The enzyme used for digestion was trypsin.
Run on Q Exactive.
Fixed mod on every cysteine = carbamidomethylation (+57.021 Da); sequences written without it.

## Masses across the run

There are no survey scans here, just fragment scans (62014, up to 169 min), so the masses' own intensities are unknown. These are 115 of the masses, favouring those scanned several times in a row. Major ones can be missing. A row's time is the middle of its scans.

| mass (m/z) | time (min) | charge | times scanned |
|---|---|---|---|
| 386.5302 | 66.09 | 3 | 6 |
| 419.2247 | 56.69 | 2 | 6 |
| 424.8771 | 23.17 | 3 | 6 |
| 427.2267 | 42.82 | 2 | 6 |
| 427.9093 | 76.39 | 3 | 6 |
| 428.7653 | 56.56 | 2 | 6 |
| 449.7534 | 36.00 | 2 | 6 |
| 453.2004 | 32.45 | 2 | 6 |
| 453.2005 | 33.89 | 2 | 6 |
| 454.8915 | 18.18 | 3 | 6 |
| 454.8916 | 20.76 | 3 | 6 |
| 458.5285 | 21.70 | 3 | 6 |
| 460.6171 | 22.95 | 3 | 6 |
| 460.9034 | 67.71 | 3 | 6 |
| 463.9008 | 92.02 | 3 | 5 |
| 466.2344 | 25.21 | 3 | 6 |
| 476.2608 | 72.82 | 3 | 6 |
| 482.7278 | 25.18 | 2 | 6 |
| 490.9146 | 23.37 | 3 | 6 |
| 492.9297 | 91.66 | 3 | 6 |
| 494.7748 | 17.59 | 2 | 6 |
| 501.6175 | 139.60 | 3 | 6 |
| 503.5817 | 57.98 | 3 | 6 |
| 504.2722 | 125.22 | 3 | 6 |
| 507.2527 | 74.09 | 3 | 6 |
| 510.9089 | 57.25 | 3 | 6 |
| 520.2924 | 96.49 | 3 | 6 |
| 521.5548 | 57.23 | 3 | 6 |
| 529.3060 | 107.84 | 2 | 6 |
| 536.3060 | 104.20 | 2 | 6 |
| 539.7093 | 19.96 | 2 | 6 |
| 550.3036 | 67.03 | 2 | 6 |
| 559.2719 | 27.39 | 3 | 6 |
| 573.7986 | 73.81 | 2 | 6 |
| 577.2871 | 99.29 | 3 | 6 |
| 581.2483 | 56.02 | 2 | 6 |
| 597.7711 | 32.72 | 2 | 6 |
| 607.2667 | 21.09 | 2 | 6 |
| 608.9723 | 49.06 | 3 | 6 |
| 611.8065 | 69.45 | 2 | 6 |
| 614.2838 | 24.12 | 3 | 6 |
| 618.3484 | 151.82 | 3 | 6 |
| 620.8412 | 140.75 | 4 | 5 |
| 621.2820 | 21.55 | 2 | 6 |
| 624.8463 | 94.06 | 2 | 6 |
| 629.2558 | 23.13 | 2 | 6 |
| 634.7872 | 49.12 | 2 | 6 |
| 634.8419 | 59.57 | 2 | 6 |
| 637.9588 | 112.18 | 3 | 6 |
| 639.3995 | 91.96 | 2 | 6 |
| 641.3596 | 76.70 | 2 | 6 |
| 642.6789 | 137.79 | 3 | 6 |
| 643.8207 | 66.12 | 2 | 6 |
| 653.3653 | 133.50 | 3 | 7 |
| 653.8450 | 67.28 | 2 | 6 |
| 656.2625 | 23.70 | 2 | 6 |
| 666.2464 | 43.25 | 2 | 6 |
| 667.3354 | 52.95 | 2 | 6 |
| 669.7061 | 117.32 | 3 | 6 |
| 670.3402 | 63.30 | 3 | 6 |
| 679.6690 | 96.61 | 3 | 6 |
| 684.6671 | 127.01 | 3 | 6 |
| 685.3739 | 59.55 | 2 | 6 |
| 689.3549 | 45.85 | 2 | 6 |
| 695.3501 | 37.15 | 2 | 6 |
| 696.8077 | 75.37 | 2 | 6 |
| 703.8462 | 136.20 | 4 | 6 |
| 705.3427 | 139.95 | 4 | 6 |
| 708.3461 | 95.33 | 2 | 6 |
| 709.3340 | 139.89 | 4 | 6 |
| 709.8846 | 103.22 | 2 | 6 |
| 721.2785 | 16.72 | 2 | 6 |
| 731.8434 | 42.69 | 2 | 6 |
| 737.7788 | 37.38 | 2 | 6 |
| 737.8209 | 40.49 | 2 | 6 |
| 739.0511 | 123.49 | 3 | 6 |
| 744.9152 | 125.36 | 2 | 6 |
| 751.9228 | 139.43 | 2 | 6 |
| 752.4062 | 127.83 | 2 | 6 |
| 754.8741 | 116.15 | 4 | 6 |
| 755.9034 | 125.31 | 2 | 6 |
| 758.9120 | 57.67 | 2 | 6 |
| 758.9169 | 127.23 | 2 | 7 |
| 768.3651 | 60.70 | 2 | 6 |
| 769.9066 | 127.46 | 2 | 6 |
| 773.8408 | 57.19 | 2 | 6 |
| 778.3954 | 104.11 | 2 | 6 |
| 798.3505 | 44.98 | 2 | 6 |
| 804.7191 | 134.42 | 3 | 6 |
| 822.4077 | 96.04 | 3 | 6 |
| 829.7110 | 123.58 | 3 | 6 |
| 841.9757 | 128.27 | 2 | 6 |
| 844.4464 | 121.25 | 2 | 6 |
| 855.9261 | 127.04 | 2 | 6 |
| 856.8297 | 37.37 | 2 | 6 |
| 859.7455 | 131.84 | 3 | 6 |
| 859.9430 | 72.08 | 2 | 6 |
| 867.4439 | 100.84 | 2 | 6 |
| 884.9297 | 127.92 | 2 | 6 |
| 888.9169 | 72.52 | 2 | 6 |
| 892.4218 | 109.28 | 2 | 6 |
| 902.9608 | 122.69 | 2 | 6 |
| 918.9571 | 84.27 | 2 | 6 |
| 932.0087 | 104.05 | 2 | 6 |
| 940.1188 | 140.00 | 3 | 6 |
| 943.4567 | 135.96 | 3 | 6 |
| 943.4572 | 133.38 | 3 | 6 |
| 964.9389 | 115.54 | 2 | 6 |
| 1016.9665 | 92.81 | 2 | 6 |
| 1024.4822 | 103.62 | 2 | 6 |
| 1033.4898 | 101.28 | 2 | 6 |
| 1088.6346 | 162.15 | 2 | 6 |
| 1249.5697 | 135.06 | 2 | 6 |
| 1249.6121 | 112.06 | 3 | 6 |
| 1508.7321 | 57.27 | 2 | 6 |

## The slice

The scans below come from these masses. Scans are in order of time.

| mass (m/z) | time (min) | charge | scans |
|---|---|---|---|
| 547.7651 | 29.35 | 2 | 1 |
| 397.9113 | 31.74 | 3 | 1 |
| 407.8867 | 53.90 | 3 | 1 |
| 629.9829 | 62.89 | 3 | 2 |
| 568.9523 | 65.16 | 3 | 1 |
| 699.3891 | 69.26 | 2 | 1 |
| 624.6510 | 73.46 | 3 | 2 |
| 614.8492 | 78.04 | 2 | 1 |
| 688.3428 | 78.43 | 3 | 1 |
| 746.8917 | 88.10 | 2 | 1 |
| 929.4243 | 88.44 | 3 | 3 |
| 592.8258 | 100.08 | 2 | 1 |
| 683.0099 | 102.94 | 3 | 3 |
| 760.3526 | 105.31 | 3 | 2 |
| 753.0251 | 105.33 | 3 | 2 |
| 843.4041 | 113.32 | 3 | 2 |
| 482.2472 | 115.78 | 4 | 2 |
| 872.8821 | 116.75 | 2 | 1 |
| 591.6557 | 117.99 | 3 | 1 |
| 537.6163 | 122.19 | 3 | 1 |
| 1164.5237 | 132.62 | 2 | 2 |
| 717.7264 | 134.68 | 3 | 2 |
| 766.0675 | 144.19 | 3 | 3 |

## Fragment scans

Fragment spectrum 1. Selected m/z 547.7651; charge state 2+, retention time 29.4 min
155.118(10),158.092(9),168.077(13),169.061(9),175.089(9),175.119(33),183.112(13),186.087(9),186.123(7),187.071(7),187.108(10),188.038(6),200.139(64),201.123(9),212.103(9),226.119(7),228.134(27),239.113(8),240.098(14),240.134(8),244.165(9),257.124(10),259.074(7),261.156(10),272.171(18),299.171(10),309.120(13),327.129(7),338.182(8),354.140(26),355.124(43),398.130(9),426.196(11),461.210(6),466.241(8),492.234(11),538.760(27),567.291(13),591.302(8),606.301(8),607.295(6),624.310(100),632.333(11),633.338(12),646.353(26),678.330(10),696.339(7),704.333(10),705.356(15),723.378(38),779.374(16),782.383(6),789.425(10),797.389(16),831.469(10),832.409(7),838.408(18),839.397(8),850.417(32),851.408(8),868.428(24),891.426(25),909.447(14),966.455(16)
Matches:
  QGADIGSQYR - 95%
Matched peaks:
| m/z | ion |
|---|---|
| 175.12 | y1 |
| 338.18 | y2 |
| 466.24 | y3 |
| 723.38 | y6 |
| 838.41 | y7 |
| 909.45 | y8 |
| 966.46 | y9 |
| 186.09 | b2 |
| 257.12 | b3 |
| 891.43 | y8-H2O |
| 168.08 | b2-H2O |
| 169.06 | b2-NH3 |
| 239.11 | b3-H2O |
| 240.10 | b3-NH3 |
| 354.14 | b4-H2O |
| 355.12 | b4-NH3 |
| 158.09 | a2 |
| 538.76 | p-H2O++ |

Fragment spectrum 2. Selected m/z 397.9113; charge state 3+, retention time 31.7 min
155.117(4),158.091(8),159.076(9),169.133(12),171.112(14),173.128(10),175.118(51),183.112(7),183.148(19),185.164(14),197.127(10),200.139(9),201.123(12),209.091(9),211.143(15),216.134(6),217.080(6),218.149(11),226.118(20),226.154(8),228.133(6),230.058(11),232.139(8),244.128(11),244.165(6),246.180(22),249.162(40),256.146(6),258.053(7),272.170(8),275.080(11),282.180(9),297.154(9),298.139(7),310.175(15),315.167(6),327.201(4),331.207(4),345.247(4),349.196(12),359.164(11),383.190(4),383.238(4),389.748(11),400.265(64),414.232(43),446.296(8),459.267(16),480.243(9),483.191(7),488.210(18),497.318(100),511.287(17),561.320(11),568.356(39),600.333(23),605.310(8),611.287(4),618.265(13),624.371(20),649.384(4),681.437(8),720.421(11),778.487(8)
Matches: not identified

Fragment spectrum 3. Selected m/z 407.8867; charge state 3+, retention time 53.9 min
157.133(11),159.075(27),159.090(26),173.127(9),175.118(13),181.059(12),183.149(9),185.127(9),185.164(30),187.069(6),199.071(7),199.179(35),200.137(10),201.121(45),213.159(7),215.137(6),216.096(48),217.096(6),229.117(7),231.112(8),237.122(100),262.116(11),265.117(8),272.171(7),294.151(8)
Matches: unidentified

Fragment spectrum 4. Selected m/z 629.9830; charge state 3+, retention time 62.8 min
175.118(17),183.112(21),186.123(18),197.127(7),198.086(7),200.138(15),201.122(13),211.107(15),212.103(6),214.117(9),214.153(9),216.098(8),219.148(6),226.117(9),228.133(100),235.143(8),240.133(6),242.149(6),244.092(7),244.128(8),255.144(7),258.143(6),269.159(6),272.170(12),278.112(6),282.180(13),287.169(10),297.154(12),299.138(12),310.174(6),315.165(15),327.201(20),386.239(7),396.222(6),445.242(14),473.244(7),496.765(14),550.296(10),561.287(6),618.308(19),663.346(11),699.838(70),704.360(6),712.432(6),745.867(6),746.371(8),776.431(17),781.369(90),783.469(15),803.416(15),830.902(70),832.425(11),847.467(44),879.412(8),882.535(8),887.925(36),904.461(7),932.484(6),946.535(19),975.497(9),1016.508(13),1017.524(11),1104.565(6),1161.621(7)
Matches: no reliable match

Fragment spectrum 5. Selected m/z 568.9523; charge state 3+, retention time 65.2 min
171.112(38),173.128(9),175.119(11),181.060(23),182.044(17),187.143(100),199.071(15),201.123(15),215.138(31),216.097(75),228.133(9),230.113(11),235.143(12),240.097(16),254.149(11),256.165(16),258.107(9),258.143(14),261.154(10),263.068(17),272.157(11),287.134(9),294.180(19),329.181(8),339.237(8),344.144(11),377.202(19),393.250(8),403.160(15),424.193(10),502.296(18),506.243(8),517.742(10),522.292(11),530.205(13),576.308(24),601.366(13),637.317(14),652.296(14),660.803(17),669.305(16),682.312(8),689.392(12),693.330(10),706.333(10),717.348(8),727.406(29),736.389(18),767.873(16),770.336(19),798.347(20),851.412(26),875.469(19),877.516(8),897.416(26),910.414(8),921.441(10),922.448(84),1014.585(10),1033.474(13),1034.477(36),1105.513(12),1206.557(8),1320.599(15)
Matches: no confident match

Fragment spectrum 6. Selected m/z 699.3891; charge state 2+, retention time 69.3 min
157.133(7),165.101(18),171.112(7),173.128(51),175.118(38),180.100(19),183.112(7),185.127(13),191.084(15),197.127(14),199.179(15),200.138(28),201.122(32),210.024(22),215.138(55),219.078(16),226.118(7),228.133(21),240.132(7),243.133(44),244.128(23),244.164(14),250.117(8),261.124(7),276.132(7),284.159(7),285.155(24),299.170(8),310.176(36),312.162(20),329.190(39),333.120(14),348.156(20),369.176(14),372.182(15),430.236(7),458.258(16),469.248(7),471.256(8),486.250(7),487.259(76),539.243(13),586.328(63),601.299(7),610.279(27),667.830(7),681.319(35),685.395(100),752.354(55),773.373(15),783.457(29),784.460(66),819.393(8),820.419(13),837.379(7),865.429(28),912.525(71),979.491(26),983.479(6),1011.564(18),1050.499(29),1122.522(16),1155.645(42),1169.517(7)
Matches:
  VEAGQQVVVGTPGR via the M+1 peak - 90%
Matched peaks:
| m/z | ion |
|---|---|
| 175.12 | y1 |
| 329.19 | y3 |
| 430.24 | y4 |
| 487.26 | y5 |
| 586.33 | y6 |
| 685.40 | y7 |
| 784.46 | y8 |
| 912.53 | y9 |
| 312.16 | y3-NH3 |
| 469.25 | y5-H2O |
| 201.12 | a2 |

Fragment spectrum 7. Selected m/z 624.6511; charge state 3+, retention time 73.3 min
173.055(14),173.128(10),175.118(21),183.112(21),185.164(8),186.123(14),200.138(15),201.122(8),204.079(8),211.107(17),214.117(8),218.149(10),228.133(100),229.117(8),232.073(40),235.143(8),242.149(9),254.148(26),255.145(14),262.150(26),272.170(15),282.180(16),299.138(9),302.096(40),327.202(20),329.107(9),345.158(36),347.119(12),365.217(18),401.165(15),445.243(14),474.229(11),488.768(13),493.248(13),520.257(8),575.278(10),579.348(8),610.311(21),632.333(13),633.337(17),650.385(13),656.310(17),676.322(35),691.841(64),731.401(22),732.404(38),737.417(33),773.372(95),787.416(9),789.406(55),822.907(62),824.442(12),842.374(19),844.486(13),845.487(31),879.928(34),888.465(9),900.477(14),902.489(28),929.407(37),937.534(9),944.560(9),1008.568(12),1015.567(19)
Matches:
  INVYYNEATGGRYVPR - 99%
Matched peaks:
| m/z | ion |
|---|---|
| 175.12 | y1 |
| 272.17 | y2 |
| 186.12 | y3++ |
| 488.77 | y9++ |
| 610.31 | y11++ |
| 691.84 | y12++ |
| 773.37 | y13++ |
| 822.91 | y14++ |
| 879.93 | y15++ |
| 228.13 | b2 |
| 327.20 | b3 |
| 255.15 | y2-NH3 |
| 787.42 | y7-NH3 |
| 888.47 | y8-NH3 |
| 211.11 | b2-NH3 |
| 200.14 | a2 |

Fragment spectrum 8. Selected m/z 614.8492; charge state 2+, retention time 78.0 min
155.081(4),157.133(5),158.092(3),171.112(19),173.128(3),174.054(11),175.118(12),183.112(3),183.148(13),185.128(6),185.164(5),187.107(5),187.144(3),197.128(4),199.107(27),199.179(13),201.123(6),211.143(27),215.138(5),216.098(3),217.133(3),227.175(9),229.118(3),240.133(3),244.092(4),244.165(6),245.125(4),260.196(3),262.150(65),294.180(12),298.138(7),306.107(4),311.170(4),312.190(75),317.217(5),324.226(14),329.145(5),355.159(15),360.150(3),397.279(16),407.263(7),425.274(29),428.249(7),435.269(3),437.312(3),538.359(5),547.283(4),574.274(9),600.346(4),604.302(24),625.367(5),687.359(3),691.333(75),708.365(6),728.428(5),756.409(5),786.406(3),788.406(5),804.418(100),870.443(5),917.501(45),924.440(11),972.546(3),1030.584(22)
Matches:
  TPLIISGAVDSR - 99%
Matched peaks:
| m/z | ion |
|---|---|
| 175.12 | y1 |
| 262.15 | y2 |
| 547.28 | y5 |
| 604.30 | y6 |
| 691.33 | y7 |
| 804.42 | y8 |
| 917.50 | y9 |
| 1030.58 | y10 |
| 199.11 | b2 |
| 312.19 | b3 |
| 425.27 | b4 |
| 538.36 | b5 |
| 158.09 | y1-NH3 |
| 245.13 | y2-NH3 |
| 360.15 | y3-NH3 |
| 786.41 | y8-H2O |
| 294.18 | b3-H2O |
| 407.26 | b4-H2O |
| 171.11 | a2 |
| 397.28 | a4 |
| 173.13 | int. IS-CO |
| 183.11 | int. IS-H2O |
| 183.15 | int. PL-CO |
| 199.18 | int. LI-CO |
| 201.12 | int. IS |
| 211.14 | int. PL |
| 216.10 | int. SGA |
| 227.18 | int. LI |
| 324.23 | int. PLI |
| 437.31 | int. PLII |

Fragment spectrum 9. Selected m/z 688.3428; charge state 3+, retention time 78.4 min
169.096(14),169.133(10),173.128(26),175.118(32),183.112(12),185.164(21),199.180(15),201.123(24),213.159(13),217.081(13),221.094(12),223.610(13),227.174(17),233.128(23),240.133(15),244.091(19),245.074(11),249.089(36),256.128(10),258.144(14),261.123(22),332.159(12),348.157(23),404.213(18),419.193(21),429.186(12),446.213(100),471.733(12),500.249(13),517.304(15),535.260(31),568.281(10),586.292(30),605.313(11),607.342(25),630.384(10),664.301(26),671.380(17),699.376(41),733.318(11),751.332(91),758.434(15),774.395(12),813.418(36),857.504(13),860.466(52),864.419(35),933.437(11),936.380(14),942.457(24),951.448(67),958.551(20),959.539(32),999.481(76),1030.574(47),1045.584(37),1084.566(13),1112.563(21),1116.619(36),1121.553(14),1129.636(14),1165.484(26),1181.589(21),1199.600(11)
Matches:
  RVENSLNEGLSLSEAW(ox)SR - 70%
Matched peaks:
| m/z | ion |
|---|---|
| 175.12 | y1 |
| 535.26 | y4 |
| 664.30 | y5 |
| 751.33 | y6 |
| 864.42 | y7 |
| 951.45 | y8 |
| 1121.55 | y10 |
| 586.29 | b5 |
| 699.38 | b6 |
| 813.42 | b7 |
| 942.46 | b8 |
| 471.73 | b8++ |
| 999.48 | b9 |
| 500.25 | b9++ |
| 1112.56 | b10 |
| 1199.60 | b11 |
| 446.21 | y3-H2O |
| 223.61 | y3-H2O++ |
| 733.32 | y6-H2O |
| 933.44 | y8-H2O |
| 568.28 | b5-H2O |
| 1181.59 | b11-H2O |
| 671.38 | a6 |
| 1084.57 | a10 |
| 173.13 | int. SL-CO |
| 183.11 | int. SL-H2O |
| 201.12 | int. SL |
| 217.08 | int. SE |
| 240.13 | int. GLS-H2O |
| 244.09 | int. EN |
| 258.14 | int. GLS |

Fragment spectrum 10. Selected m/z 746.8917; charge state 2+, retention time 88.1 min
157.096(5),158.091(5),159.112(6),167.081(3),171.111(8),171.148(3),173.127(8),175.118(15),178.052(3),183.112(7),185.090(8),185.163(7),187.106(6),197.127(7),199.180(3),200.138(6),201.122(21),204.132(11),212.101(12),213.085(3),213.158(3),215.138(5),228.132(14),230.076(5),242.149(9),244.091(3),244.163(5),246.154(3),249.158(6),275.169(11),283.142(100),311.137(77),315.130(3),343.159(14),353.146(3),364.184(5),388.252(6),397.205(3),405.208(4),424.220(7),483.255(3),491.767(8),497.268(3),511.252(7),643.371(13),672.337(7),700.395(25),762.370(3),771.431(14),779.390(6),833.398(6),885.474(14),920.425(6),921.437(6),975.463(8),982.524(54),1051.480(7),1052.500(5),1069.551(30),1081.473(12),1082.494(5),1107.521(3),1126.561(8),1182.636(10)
Matches:
  FYLSPNAGPSALAGK - 99%
Matched peaks:
| m/z | ion |
|---|---|
| 204.13 | y2 |
| 275.17 | y3 |
| 388.25 | y4 |
| 643.37 | y7 |
| 700.40 | y8 |
| 771.43 | y9 |
| 885.47 | y10 |
| 982.52 | y11 |
| 491.77 | y11++ |
| 1069.55 | y12 |
| 1182.64 | y13 |
| 311.14 | b2 |
| 424.22 | b3 |
| 511.25 | b4 |
| 187.11 | y2-NH3 |
| 483.26 | y11-NH3++ |
| 283.14 | a2 |
| 157.10 | int. SP-CO |
| 167.08 | int. SP-H2O |
| 173.13 | int. LS-CO |
| 183.11 | int. LS-H2O |
| 185.09 | int. SP |
| 201.12 | int. LS |
| 212.10 | int. PN |
| 242.15 | int. LAG |
| 364.18 | int. YLS |
| 497.27 | int. PSALAG |

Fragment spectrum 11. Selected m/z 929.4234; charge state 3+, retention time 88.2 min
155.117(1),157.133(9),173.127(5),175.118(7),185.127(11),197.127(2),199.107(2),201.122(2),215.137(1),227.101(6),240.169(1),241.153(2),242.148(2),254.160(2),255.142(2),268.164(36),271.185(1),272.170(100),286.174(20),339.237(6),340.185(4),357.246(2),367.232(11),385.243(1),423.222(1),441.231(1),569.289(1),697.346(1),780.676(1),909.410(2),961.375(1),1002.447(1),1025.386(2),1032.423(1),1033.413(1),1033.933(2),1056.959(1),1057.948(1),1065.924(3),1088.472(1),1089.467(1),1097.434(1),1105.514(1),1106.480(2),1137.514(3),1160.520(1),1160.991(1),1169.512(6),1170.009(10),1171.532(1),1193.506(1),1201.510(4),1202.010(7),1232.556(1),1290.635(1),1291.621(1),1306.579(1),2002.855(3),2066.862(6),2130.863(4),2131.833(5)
Matches:
  ALTVPELTQQMFDSKNM(ox)M(ox)AACDPR - 35%
  ALTVPELTQQM(ox)FDSKNM(ox)MAACDPR - 25%
  ALTVPELTQQM(ox)FDSKNMM(ox)AACDPR - 25%
Matched peaks (top candidate):
| m/z | ion |
|---|---|
| 175.12 | y1 |
| 272.17 | y2 |
| 1088.47 | y18++ |
| 1201.51 | y20++ |
| 185.13 | b2 |
| 286.17 | b3 |
| 385.24 | b4 |
| 1306.58 | b23++ |
| 254.16 | y2-H2O |
| 255.14 | y2-NH3 |
| 1033.41 | y9-CH4SO |
| 1169.51 | y20-CH4SO++ |
| 268.16 | b3-H2O |
| 367.23 | b4-H2O |
| 157.13 | a2 |
| 357.25 | a4 |
| 173.13 | int. TV-CO |
| 197.13 | int. VP |
| 199.11 | int. PE-CO |
| 201.12 | int. TV |
| 215.14 | int. LT |
| 227.10 | int. PE |
| 340.19 | int. PEL |
| 441.23 | int. PELT |
| 569.29 | int. PELTQ |
| 697.35 | int. PELTQQ |
| 1170.01 | y20-CH4SO++ M+1 |
| 1202.01 | y20++ M+1 |

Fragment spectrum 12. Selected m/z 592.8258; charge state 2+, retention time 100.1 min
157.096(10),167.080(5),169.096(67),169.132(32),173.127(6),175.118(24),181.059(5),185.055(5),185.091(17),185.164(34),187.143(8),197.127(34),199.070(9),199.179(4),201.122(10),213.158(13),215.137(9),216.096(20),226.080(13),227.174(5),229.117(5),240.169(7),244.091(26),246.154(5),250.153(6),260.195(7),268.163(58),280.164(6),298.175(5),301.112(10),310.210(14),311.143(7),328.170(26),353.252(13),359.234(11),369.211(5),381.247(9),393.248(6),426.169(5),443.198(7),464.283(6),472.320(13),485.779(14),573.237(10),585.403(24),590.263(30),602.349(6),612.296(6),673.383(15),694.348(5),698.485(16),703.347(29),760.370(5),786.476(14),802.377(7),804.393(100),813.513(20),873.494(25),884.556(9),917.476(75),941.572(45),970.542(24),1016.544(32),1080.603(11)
Matches:
  APVITIFDH(ox)R - 90%
Matched peaks:
| m/z | ion |
|---|---|
| 175.12 | y1 |
| 328.17 | y2 |
| 443.20 | y3 |
| 590.26 | y4 |
| 703.35 | y5 |
| 804.39 | y6 |
| 917.48 | y7 |
| 1016.54 | y8 |
| 169.10 | b2 |
| 268.16 | b3 |
| 381.25 | b4 |
| 311.14 | y2-NH3 |
| 426.17 | y3-NH3 |
| 573.24 | y4-NH3 |
| 250.15 | b3-H2O |
| 464.28 | b5-H2O |
| 240.17 | a3 |
| 353.25 | a4 |
| 169.13 | int. PV-CO |
| 185.16 | int. VI-CO |
| 187.14 | int. IT-CO |
| 197.13 | int. PV |
| 213.16 | int. VI |
| 215.14 | int. IT |
| 310.21 | int. PVI |

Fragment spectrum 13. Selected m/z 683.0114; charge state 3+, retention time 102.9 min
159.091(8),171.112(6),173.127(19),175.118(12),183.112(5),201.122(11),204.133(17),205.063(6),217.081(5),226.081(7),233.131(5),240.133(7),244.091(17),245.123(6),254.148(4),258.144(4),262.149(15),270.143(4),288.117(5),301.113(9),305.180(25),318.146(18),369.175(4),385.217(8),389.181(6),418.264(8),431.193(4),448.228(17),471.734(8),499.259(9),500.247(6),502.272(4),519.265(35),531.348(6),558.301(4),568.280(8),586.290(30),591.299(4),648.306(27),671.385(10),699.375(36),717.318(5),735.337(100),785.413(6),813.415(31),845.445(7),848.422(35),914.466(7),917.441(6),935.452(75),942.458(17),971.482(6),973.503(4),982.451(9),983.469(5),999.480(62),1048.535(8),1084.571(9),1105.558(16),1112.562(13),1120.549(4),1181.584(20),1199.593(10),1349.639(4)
Matches:
  RVENSLNEGLSLSEAWSR - 99%
Matched peaks:
| m/z | ion |
|---|---|
| 175.12 | y1 |
| 262.15 | y2 |
| 448.23 | y3 |
| 519.27 | y4 |
| 648.31 | y5 |
| 735.34 | y6 |
| 848.42 | y7 |
| 935.45 | y8 |
| 1048.54 | y9 |
| 1105.56 | y10 |
| 385.22 | b3 |
| 499.26 | b4 |
| 586.29 | b5 |
| 699.38 | b6 |
| 813.42 | b7 |
| 942.46 | b8 |
| 471.73 | b8++ |
| 999.48 | b9 |
| 500.25 | b9++ |
| 1112.56 | b10 |
| 1199.59 | b11 |
| 245.12 | y2-NH3 |
| 917.44 | y8-H2O |
| 568.28 | b5-H2O |
| 982.45 | b9-NH3 |
| 1181.58 | b11-H2O |
| 591.30 | b11-H2O++ |
| 914.47 | a8 |
| 971.48 | a9 |
| 1084.57 | a10 |
| 171.11 | int. GL |
| 173.13 | int. SL-CO |
| 183.11 | int. SL-H2O |
| 201.12 | int. SL |
| 217.08 | int. SE |
| 226.08 | int. EN-H2O |
| 240.13 | int. GLS-H2O |
| 244.09 | int. EN |
| 258.14 | int. GLS |
| 288.12 | int. SEA |
| 301.11 | int. NEG |
| 159.09 | imm W |

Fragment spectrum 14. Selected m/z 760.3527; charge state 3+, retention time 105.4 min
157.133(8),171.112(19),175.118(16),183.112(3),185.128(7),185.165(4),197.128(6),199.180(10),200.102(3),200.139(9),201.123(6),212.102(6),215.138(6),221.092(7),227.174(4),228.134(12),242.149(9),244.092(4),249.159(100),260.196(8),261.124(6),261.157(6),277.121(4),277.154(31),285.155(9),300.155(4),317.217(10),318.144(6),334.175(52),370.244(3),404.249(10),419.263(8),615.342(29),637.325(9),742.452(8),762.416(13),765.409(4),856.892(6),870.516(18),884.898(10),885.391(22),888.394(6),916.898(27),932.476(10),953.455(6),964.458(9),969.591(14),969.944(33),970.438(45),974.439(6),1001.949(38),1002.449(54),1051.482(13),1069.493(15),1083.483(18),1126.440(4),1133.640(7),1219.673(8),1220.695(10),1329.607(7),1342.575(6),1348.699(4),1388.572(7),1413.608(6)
Matches:
  IYGLGGIQAGEM(ox)CEFPNSGIK + a sodium ion in place of a proton (+21.982 Da) (site open) - 90%
Matched peaks:
| m/z | ion |
|---|---|
| 260.20 | y2 |
| 317.22 | y3 |
| 404.25 | y4 |
| 615.34 | y6 |
| 762.42 | y7 |
| 1051.48 | y9 |
| 888.39 | y16++ |
| 916.90 | y17++ |
| 1001.95 | y19++ |
| 1083.48 | y20++ |
| 277.15 | b2 |
| 334.18 | b3 |
| 1342.58 | y12-CH4SO |
| 1413.61 | y13-CH4SO |
| 884.90 | y17-CH4SO++ |
| 969.94 | y19-CH4SO++ |
| 249.16 | a2 |
| 171.11 | int. GL |
| 200.10 | int. QA |
| 212.10 | int. PN |
| 221.09 | int. YG |
| 228.13 | int. GLG |
| 242.15 | int. IQ |
| 285.16 | int. GLGG |
| 970.44 | y19-CH4SO++ M+1 |
| 1002.45 | y19++ M+1 |

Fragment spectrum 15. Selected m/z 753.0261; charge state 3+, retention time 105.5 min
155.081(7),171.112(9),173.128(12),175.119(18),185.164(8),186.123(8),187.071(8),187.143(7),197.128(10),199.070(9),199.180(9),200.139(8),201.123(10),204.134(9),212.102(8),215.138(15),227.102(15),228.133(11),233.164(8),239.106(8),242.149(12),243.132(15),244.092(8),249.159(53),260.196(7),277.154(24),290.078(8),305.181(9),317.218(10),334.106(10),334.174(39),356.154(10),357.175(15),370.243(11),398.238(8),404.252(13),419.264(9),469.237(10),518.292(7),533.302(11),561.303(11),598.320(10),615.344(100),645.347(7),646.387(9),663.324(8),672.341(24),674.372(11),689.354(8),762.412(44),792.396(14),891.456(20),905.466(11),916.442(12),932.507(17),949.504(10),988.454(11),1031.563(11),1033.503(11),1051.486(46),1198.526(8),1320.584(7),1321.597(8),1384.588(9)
Compared with scan 14, this peptide measures about 21.98 Da lighter. The peaks in common include that scan's b2, b3, y2, y3, y4, y6, y7 and y9.
Matches:
  IYGLGGIQAGEM(ox)CEFPNSGIK - 99%
Matched peaks:
| m/z | ion |
|---|---|
| 260.20 | y2 |
| 317.22 | y3 |
| 404.25 | y4 |
| 518.29 | y5 |
| 615.34 | y6 |
| 762.41 | y7 |
| 891.46 | y8 |
| 1051.49 | y9 |
| 1198.53 | y10 |
| 1384.59 | y12 |
| 277.15 | b2 |
| 334.17 | b3 |
| 561.30 | b6 |
| 598.32 | y6-NH3 |
| 1320.58 | y12-CH4SO |
| 249.16 | a2 |
| 171.11 | int. GL |
| 187.07 | int. GE |
| 212.10 | int. PN |
| 228.13 | int. GLG |
| 242.15 | int. IQ |
| 290.08 | int. CE |
| 334.11 | int. GEM(ox) |
| 356.15 | int. PNSG |
| 469.24 | int. PNSGI |
| 1321.60 | y12-CH4SO M+1 |

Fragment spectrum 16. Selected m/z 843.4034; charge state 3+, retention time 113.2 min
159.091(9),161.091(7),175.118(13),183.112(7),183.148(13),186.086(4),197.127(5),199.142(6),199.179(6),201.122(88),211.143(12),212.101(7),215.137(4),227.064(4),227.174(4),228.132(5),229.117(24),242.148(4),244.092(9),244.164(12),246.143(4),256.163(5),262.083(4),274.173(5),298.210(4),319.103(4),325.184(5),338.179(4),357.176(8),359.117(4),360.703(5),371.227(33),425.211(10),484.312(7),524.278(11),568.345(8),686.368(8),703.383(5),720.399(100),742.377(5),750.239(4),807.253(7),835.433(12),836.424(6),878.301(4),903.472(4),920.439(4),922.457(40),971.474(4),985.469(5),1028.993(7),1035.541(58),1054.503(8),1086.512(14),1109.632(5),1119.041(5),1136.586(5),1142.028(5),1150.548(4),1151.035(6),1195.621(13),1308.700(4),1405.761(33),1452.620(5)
Matches: no confident match

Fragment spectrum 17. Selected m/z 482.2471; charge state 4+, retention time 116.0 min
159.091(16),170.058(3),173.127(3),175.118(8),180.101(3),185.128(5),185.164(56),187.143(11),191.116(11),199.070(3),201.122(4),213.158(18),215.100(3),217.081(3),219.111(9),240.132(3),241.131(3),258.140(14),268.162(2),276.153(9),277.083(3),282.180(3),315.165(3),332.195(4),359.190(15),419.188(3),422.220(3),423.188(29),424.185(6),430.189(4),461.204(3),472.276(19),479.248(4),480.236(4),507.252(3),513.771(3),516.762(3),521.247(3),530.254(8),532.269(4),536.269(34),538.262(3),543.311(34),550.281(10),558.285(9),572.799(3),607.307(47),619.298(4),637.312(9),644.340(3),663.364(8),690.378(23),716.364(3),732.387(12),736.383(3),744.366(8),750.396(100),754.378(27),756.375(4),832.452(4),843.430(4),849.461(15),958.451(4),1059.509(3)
Matches:
  KGD(me)DKWVDTIFSLMEK - 55%
  K(me)GDDKWVDTIFSLMEK - 25%
  KGDD(me)KWVDTIFSLMEK - 5%
Matched peaks (top candidate):
| m/z | ion |
|---|---|
| 276.15 | y2 |
| 607.31 | y5 |
| 754.38 | y6 |
| 315.17 | b3 |
| 430.19 | b4 |
| 558.29 | b5 |
| 744.37 | b6 |
| 843.43 | b7 |
| 422.22 | b7++ |
| 958.45 | b8 |
| 1059.51 | b9 |
| 530.25 | b9++ |
| 507.25 | b13+++ |
| 258.14 | y2-H2O |
| 849.46 | y7-H2O |
| 521.25 | b9-H2O++ |
| 716.36 | a6 |
| 461.20 | int. SLME |
| 159.09 | imm W |

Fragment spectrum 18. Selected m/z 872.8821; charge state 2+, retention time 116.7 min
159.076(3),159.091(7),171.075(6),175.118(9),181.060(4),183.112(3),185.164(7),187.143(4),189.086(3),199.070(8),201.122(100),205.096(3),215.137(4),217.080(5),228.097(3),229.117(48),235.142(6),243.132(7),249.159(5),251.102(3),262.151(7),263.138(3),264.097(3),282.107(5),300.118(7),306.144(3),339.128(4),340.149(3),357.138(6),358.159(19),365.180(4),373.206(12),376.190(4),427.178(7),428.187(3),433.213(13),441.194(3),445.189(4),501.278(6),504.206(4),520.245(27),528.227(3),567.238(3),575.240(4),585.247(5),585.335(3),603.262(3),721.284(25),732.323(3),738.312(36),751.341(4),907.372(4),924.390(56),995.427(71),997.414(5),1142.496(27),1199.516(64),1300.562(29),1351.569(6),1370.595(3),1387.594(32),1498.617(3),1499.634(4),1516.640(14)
Matches:
  DIESTGFAWW(diox)SGNSR - 90%
Matched peaks:
| m/z | ion |
|---|---|
| 175.12 | y1 |
| 262.15 | y2 |
| 376.19 | y3 |
| 433.21 | y4 |
| 520.25 | y5 |
| 738.31 | y6 |
| 924.39 | y7 |
| 995.43 | y8 |
| 1142.50 | y9 |
| 1199.52 | y10 |
| 1300.56 | y11 |
| 1387.59 | y12 |
| 1516.64 | y13 |
| 229.12 | b2 |
| 358.16 | b3 |
| 445.19 | b4 |
| 603.26 | b6 |
| 721.28 | y6-NH3 |
| 907.37 | y7-NH3 |
| 1498.62 | y13-H2O |
| 340.15 | b3-H2O |
| 427.18 | b4-H2O |
| 528.23 | b5-H2O |
| 585.25 | b6-H2O |
| 732.32 | b7-H2O |
| 201.12 | a2 |
| 159.08 | int. TG |
| 171.08 | int. ST-H2O |
| 189.09 | int. ST |
| 199.07 | int. ES-H2O |
| 205.10 | int. GF |
| 215.14 | int. IE-CO |
| 217.08 | int. ES |
| 243.13 | int. IE |
| 306.14 | int. TGF |
| 159.09 | imm W |

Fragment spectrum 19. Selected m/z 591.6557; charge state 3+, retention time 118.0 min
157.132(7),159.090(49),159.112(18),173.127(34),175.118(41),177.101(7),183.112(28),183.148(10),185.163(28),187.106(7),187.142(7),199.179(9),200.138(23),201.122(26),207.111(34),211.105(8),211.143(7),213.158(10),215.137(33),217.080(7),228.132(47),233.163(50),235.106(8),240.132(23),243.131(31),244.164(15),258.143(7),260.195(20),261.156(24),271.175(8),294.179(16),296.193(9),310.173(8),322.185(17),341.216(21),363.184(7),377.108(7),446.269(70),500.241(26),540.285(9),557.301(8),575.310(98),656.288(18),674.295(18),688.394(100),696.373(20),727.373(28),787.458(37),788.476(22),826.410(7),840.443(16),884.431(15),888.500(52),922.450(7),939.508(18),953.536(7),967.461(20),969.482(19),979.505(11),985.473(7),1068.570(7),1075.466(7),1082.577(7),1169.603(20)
Matches:
  EKTGEEPLTVLESAIR via the M+1 peak - 99%
Matched peaks:
| m/z | ion |
|---|---|
| 175.12 | y1 |
| 446.27 | y4 |
| 575.31 | y5 |
| 688.39 | y6 |
| 787.46 | y7 |
| 888.50 | y8 |
| 258.14 | b2 |
| 674.30 | b6 |
| 884.43 | b8 |
| 985.47 | b9 |
| 271.18 | y2-NH3 |
| 557.30 | y5-H2O |
| 240.13 | b2-H2O |
| 656.29 | b6-H2O |
| 967.46 | b9-H2O |

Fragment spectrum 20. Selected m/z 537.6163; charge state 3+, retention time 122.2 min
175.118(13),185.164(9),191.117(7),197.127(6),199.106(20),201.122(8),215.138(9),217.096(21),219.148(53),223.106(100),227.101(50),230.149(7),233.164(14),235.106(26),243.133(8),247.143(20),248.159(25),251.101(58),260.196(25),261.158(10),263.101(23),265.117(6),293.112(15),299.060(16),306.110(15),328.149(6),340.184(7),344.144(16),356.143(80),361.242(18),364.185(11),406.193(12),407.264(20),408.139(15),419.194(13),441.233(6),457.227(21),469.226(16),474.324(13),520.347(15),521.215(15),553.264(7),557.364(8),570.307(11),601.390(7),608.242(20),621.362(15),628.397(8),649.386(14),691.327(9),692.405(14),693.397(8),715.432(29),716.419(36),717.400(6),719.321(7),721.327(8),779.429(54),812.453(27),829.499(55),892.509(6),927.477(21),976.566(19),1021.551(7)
Matches:
  LFSP(ox)EEISAM(ox)ILTK - 60%
Matched peaks:
| m/z | ion |
|---|---|
| 248.16 | y2 |
| 361.24 | y3 |
| 474.32 | y4 |
| 621.36 | y5 |
| 692.41 | y6 |
| 779.43 | y7 |
| 892.51 | y8 |
| 1021.55 | y9 |
| 261.16 | b2 |
| 719.32 | b6 |
| 230.15 | y2-H2O |
| 557.36 | y5-CH4SO |
| 628.40 | y6-CH4SO |
| 715.43 | y7-CH4SO |
| 233.16 | a2 |
| 691.33 | a6 |

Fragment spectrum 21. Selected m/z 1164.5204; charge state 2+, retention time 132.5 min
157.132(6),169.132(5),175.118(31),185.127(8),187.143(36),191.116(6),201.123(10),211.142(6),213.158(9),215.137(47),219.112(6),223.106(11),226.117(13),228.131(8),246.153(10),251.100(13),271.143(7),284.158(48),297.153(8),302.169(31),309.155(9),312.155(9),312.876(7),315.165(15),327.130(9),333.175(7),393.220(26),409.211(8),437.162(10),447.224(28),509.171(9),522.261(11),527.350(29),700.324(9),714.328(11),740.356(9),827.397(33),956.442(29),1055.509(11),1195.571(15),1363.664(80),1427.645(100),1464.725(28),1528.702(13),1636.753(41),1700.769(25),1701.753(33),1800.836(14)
Matches:
  TLSYYGDTPAGM(ox)VESAFEFAR - 90%
Matched peaks:
| m/z | ion |
|---|---|
| 175.12 | y1 |
| 246.15 | y2 |
| 393.22 | y3 |
| 522.26 | y4 |
| 740.36 | y6 |
| 827.40 | y7 |
| 956.44 | y8 |
| 1055.51 | y9 |
| 1427.65 | y13 |
| 714.33 | y13++ |
| 1528.70 | y14 |
| 215.14 | b2 |
| 302.17 | b3 |
| 1195.57 | y11-CH4SO |
| 1636.75 | y16-CH4SO |
| 284.16 | b3-H2O |
| 447.22 | b4-H2O |
| 187.14 | a2 |
| 191.12 | int. AF-CO |
| 201.12 | int. LS |
| 219.11 | int. AF |
| 223.11 | int. SY-CO |
| 226.12 | int. PAG |
| 251.10 | int. SY |
| 327.13 | int. YY |
| 437.16 | int. YGDT |

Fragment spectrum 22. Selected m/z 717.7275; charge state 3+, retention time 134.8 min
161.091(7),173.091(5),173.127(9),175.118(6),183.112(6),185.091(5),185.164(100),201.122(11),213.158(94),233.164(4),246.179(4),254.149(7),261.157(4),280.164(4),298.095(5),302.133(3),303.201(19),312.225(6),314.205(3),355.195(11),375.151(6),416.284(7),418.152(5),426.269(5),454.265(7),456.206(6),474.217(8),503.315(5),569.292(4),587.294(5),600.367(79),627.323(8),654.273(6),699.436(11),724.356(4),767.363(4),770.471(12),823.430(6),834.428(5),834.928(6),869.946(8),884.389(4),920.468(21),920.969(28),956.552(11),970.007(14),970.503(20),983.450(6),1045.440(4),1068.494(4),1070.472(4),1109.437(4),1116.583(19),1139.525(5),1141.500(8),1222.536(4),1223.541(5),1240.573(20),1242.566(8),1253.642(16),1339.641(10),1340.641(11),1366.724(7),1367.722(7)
Matches:
  VLVTASDVLHCWAVPSLGVK - 99%
Matched peaks:
| m/z | ion |
|---|---|
| 246.18 | y2 |
| 303.20 | y3 |
| 416.28 | y4 |
| 503.32 | y5 |
| 600.37 | y6 |
| 699.44 | y7 |
| 770.47 | y8 |
| 956.55 | y9 |
| 1116.58 | y10 |
| 1253.64 | y11 |
| 627.32 | y11++ |
| 1366.72 | y12 |
| 834.43 | y15++ |
| 869.95 | y16++ |
| 920.47 | y17++ |
| 970.01 | y18++ |
| 213.16 | b2 |
| 312.23 | b3 |
| 185.16 | a2 |
| 173.09 | int. TA |
| 173.13 | int. VT-CO |
| 183.11 | int. VT-H2O |
| 185.09 | int. PS |
| 201.12 | int. VT |
| 298.10 | int. HC |
| 302.13 | int. SDV |
| 314.21 | int. LVT |
| 355.20 | int. AVPS |
| 375.15 | int. TASD |
| 418.15 | int. CWA |
| 454.27 | int. PSLGV |
| 834.93 | y15++ M+1 |
| 920.97 | y17++ M+1 |
| 970.50 | y18++ M+1 |
| 1367.72 | y12 M+1 |

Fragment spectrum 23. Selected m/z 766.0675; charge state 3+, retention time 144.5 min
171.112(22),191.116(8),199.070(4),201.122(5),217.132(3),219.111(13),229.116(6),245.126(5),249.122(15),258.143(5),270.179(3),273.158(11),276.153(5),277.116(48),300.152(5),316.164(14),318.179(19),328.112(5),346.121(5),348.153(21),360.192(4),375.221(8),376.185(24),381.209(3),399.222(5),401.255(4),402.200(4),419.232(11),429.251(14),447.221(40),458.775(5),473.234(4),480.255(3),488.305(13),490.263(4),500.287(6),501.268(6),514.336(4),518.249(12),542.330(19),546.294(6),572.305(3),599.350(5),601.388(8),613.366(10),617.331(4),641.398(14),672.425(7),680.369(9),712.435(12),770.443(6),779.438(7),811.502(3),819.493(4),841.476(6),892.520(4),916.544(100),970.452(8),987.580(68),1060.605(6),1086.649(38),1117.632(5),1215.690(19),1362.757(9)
Matches: not identified

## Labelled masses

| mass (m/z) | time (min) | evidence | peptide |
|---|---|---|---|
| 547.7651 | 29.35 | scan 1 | QGADIGSQYR |
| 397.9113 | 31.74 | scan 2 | unassigned |
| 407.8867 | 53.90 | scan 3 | unassigned |
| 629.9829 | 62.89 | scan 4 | unassigned |
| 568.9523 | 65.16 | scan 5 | unassigned |
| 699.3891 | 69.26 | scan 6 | VEAGQQVVVGTPGR via the M+1 peak |
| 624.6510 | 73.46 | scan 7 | INVYYNEATGGRYVPR |
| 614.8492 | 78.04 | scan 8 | TPLIISGAVDSR |
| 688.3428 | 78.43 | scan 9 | RVENSLNEGLSLSEAW(ox)SR (uncertain) |
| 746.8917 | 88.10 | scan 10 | FYLSPNAGPSALAGK |
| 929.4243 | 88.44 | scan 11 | ALTVPELTQQMFDSKNM(ox)M(ox)AACDPR (site uncertain) |
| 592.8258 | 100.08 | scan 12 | APVITIFDH(ox)R |
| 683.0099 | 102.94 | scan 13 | RVENSLNEGLSLSEAWSR |
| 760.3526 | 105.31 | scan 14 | IYGLGGIQAGEM(ox)CEFPNSGIK with a sodium ion in place of a proton (+21.982 Da) (unlocalised) |
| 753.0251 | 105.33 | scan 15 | IYGLGGIQAGEM(ox)CEFPNSGIK |
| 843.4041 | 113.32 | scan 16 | unassigned |
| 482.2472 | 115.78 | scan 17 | KGD(me)DKWVDTIFSLMEK (site uncertain) |
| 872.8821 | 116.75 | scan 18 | DIESTGFAWW(diox)SGNSR |
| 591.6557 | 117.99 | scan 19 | EKTGEEPLTVLESAIR via the M+1 peak |
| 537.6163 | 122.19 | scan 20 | LFSP(ox)EEISAM(ox)ILTK (uncertain) |
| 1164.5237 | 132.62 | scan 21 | TLSYYGDTPAGM(ox)VESAFEFAR |
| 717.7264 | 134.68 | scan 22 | VLVTASDVLHCWAVPSLGVK |
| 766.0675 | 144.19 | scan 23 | unassigned |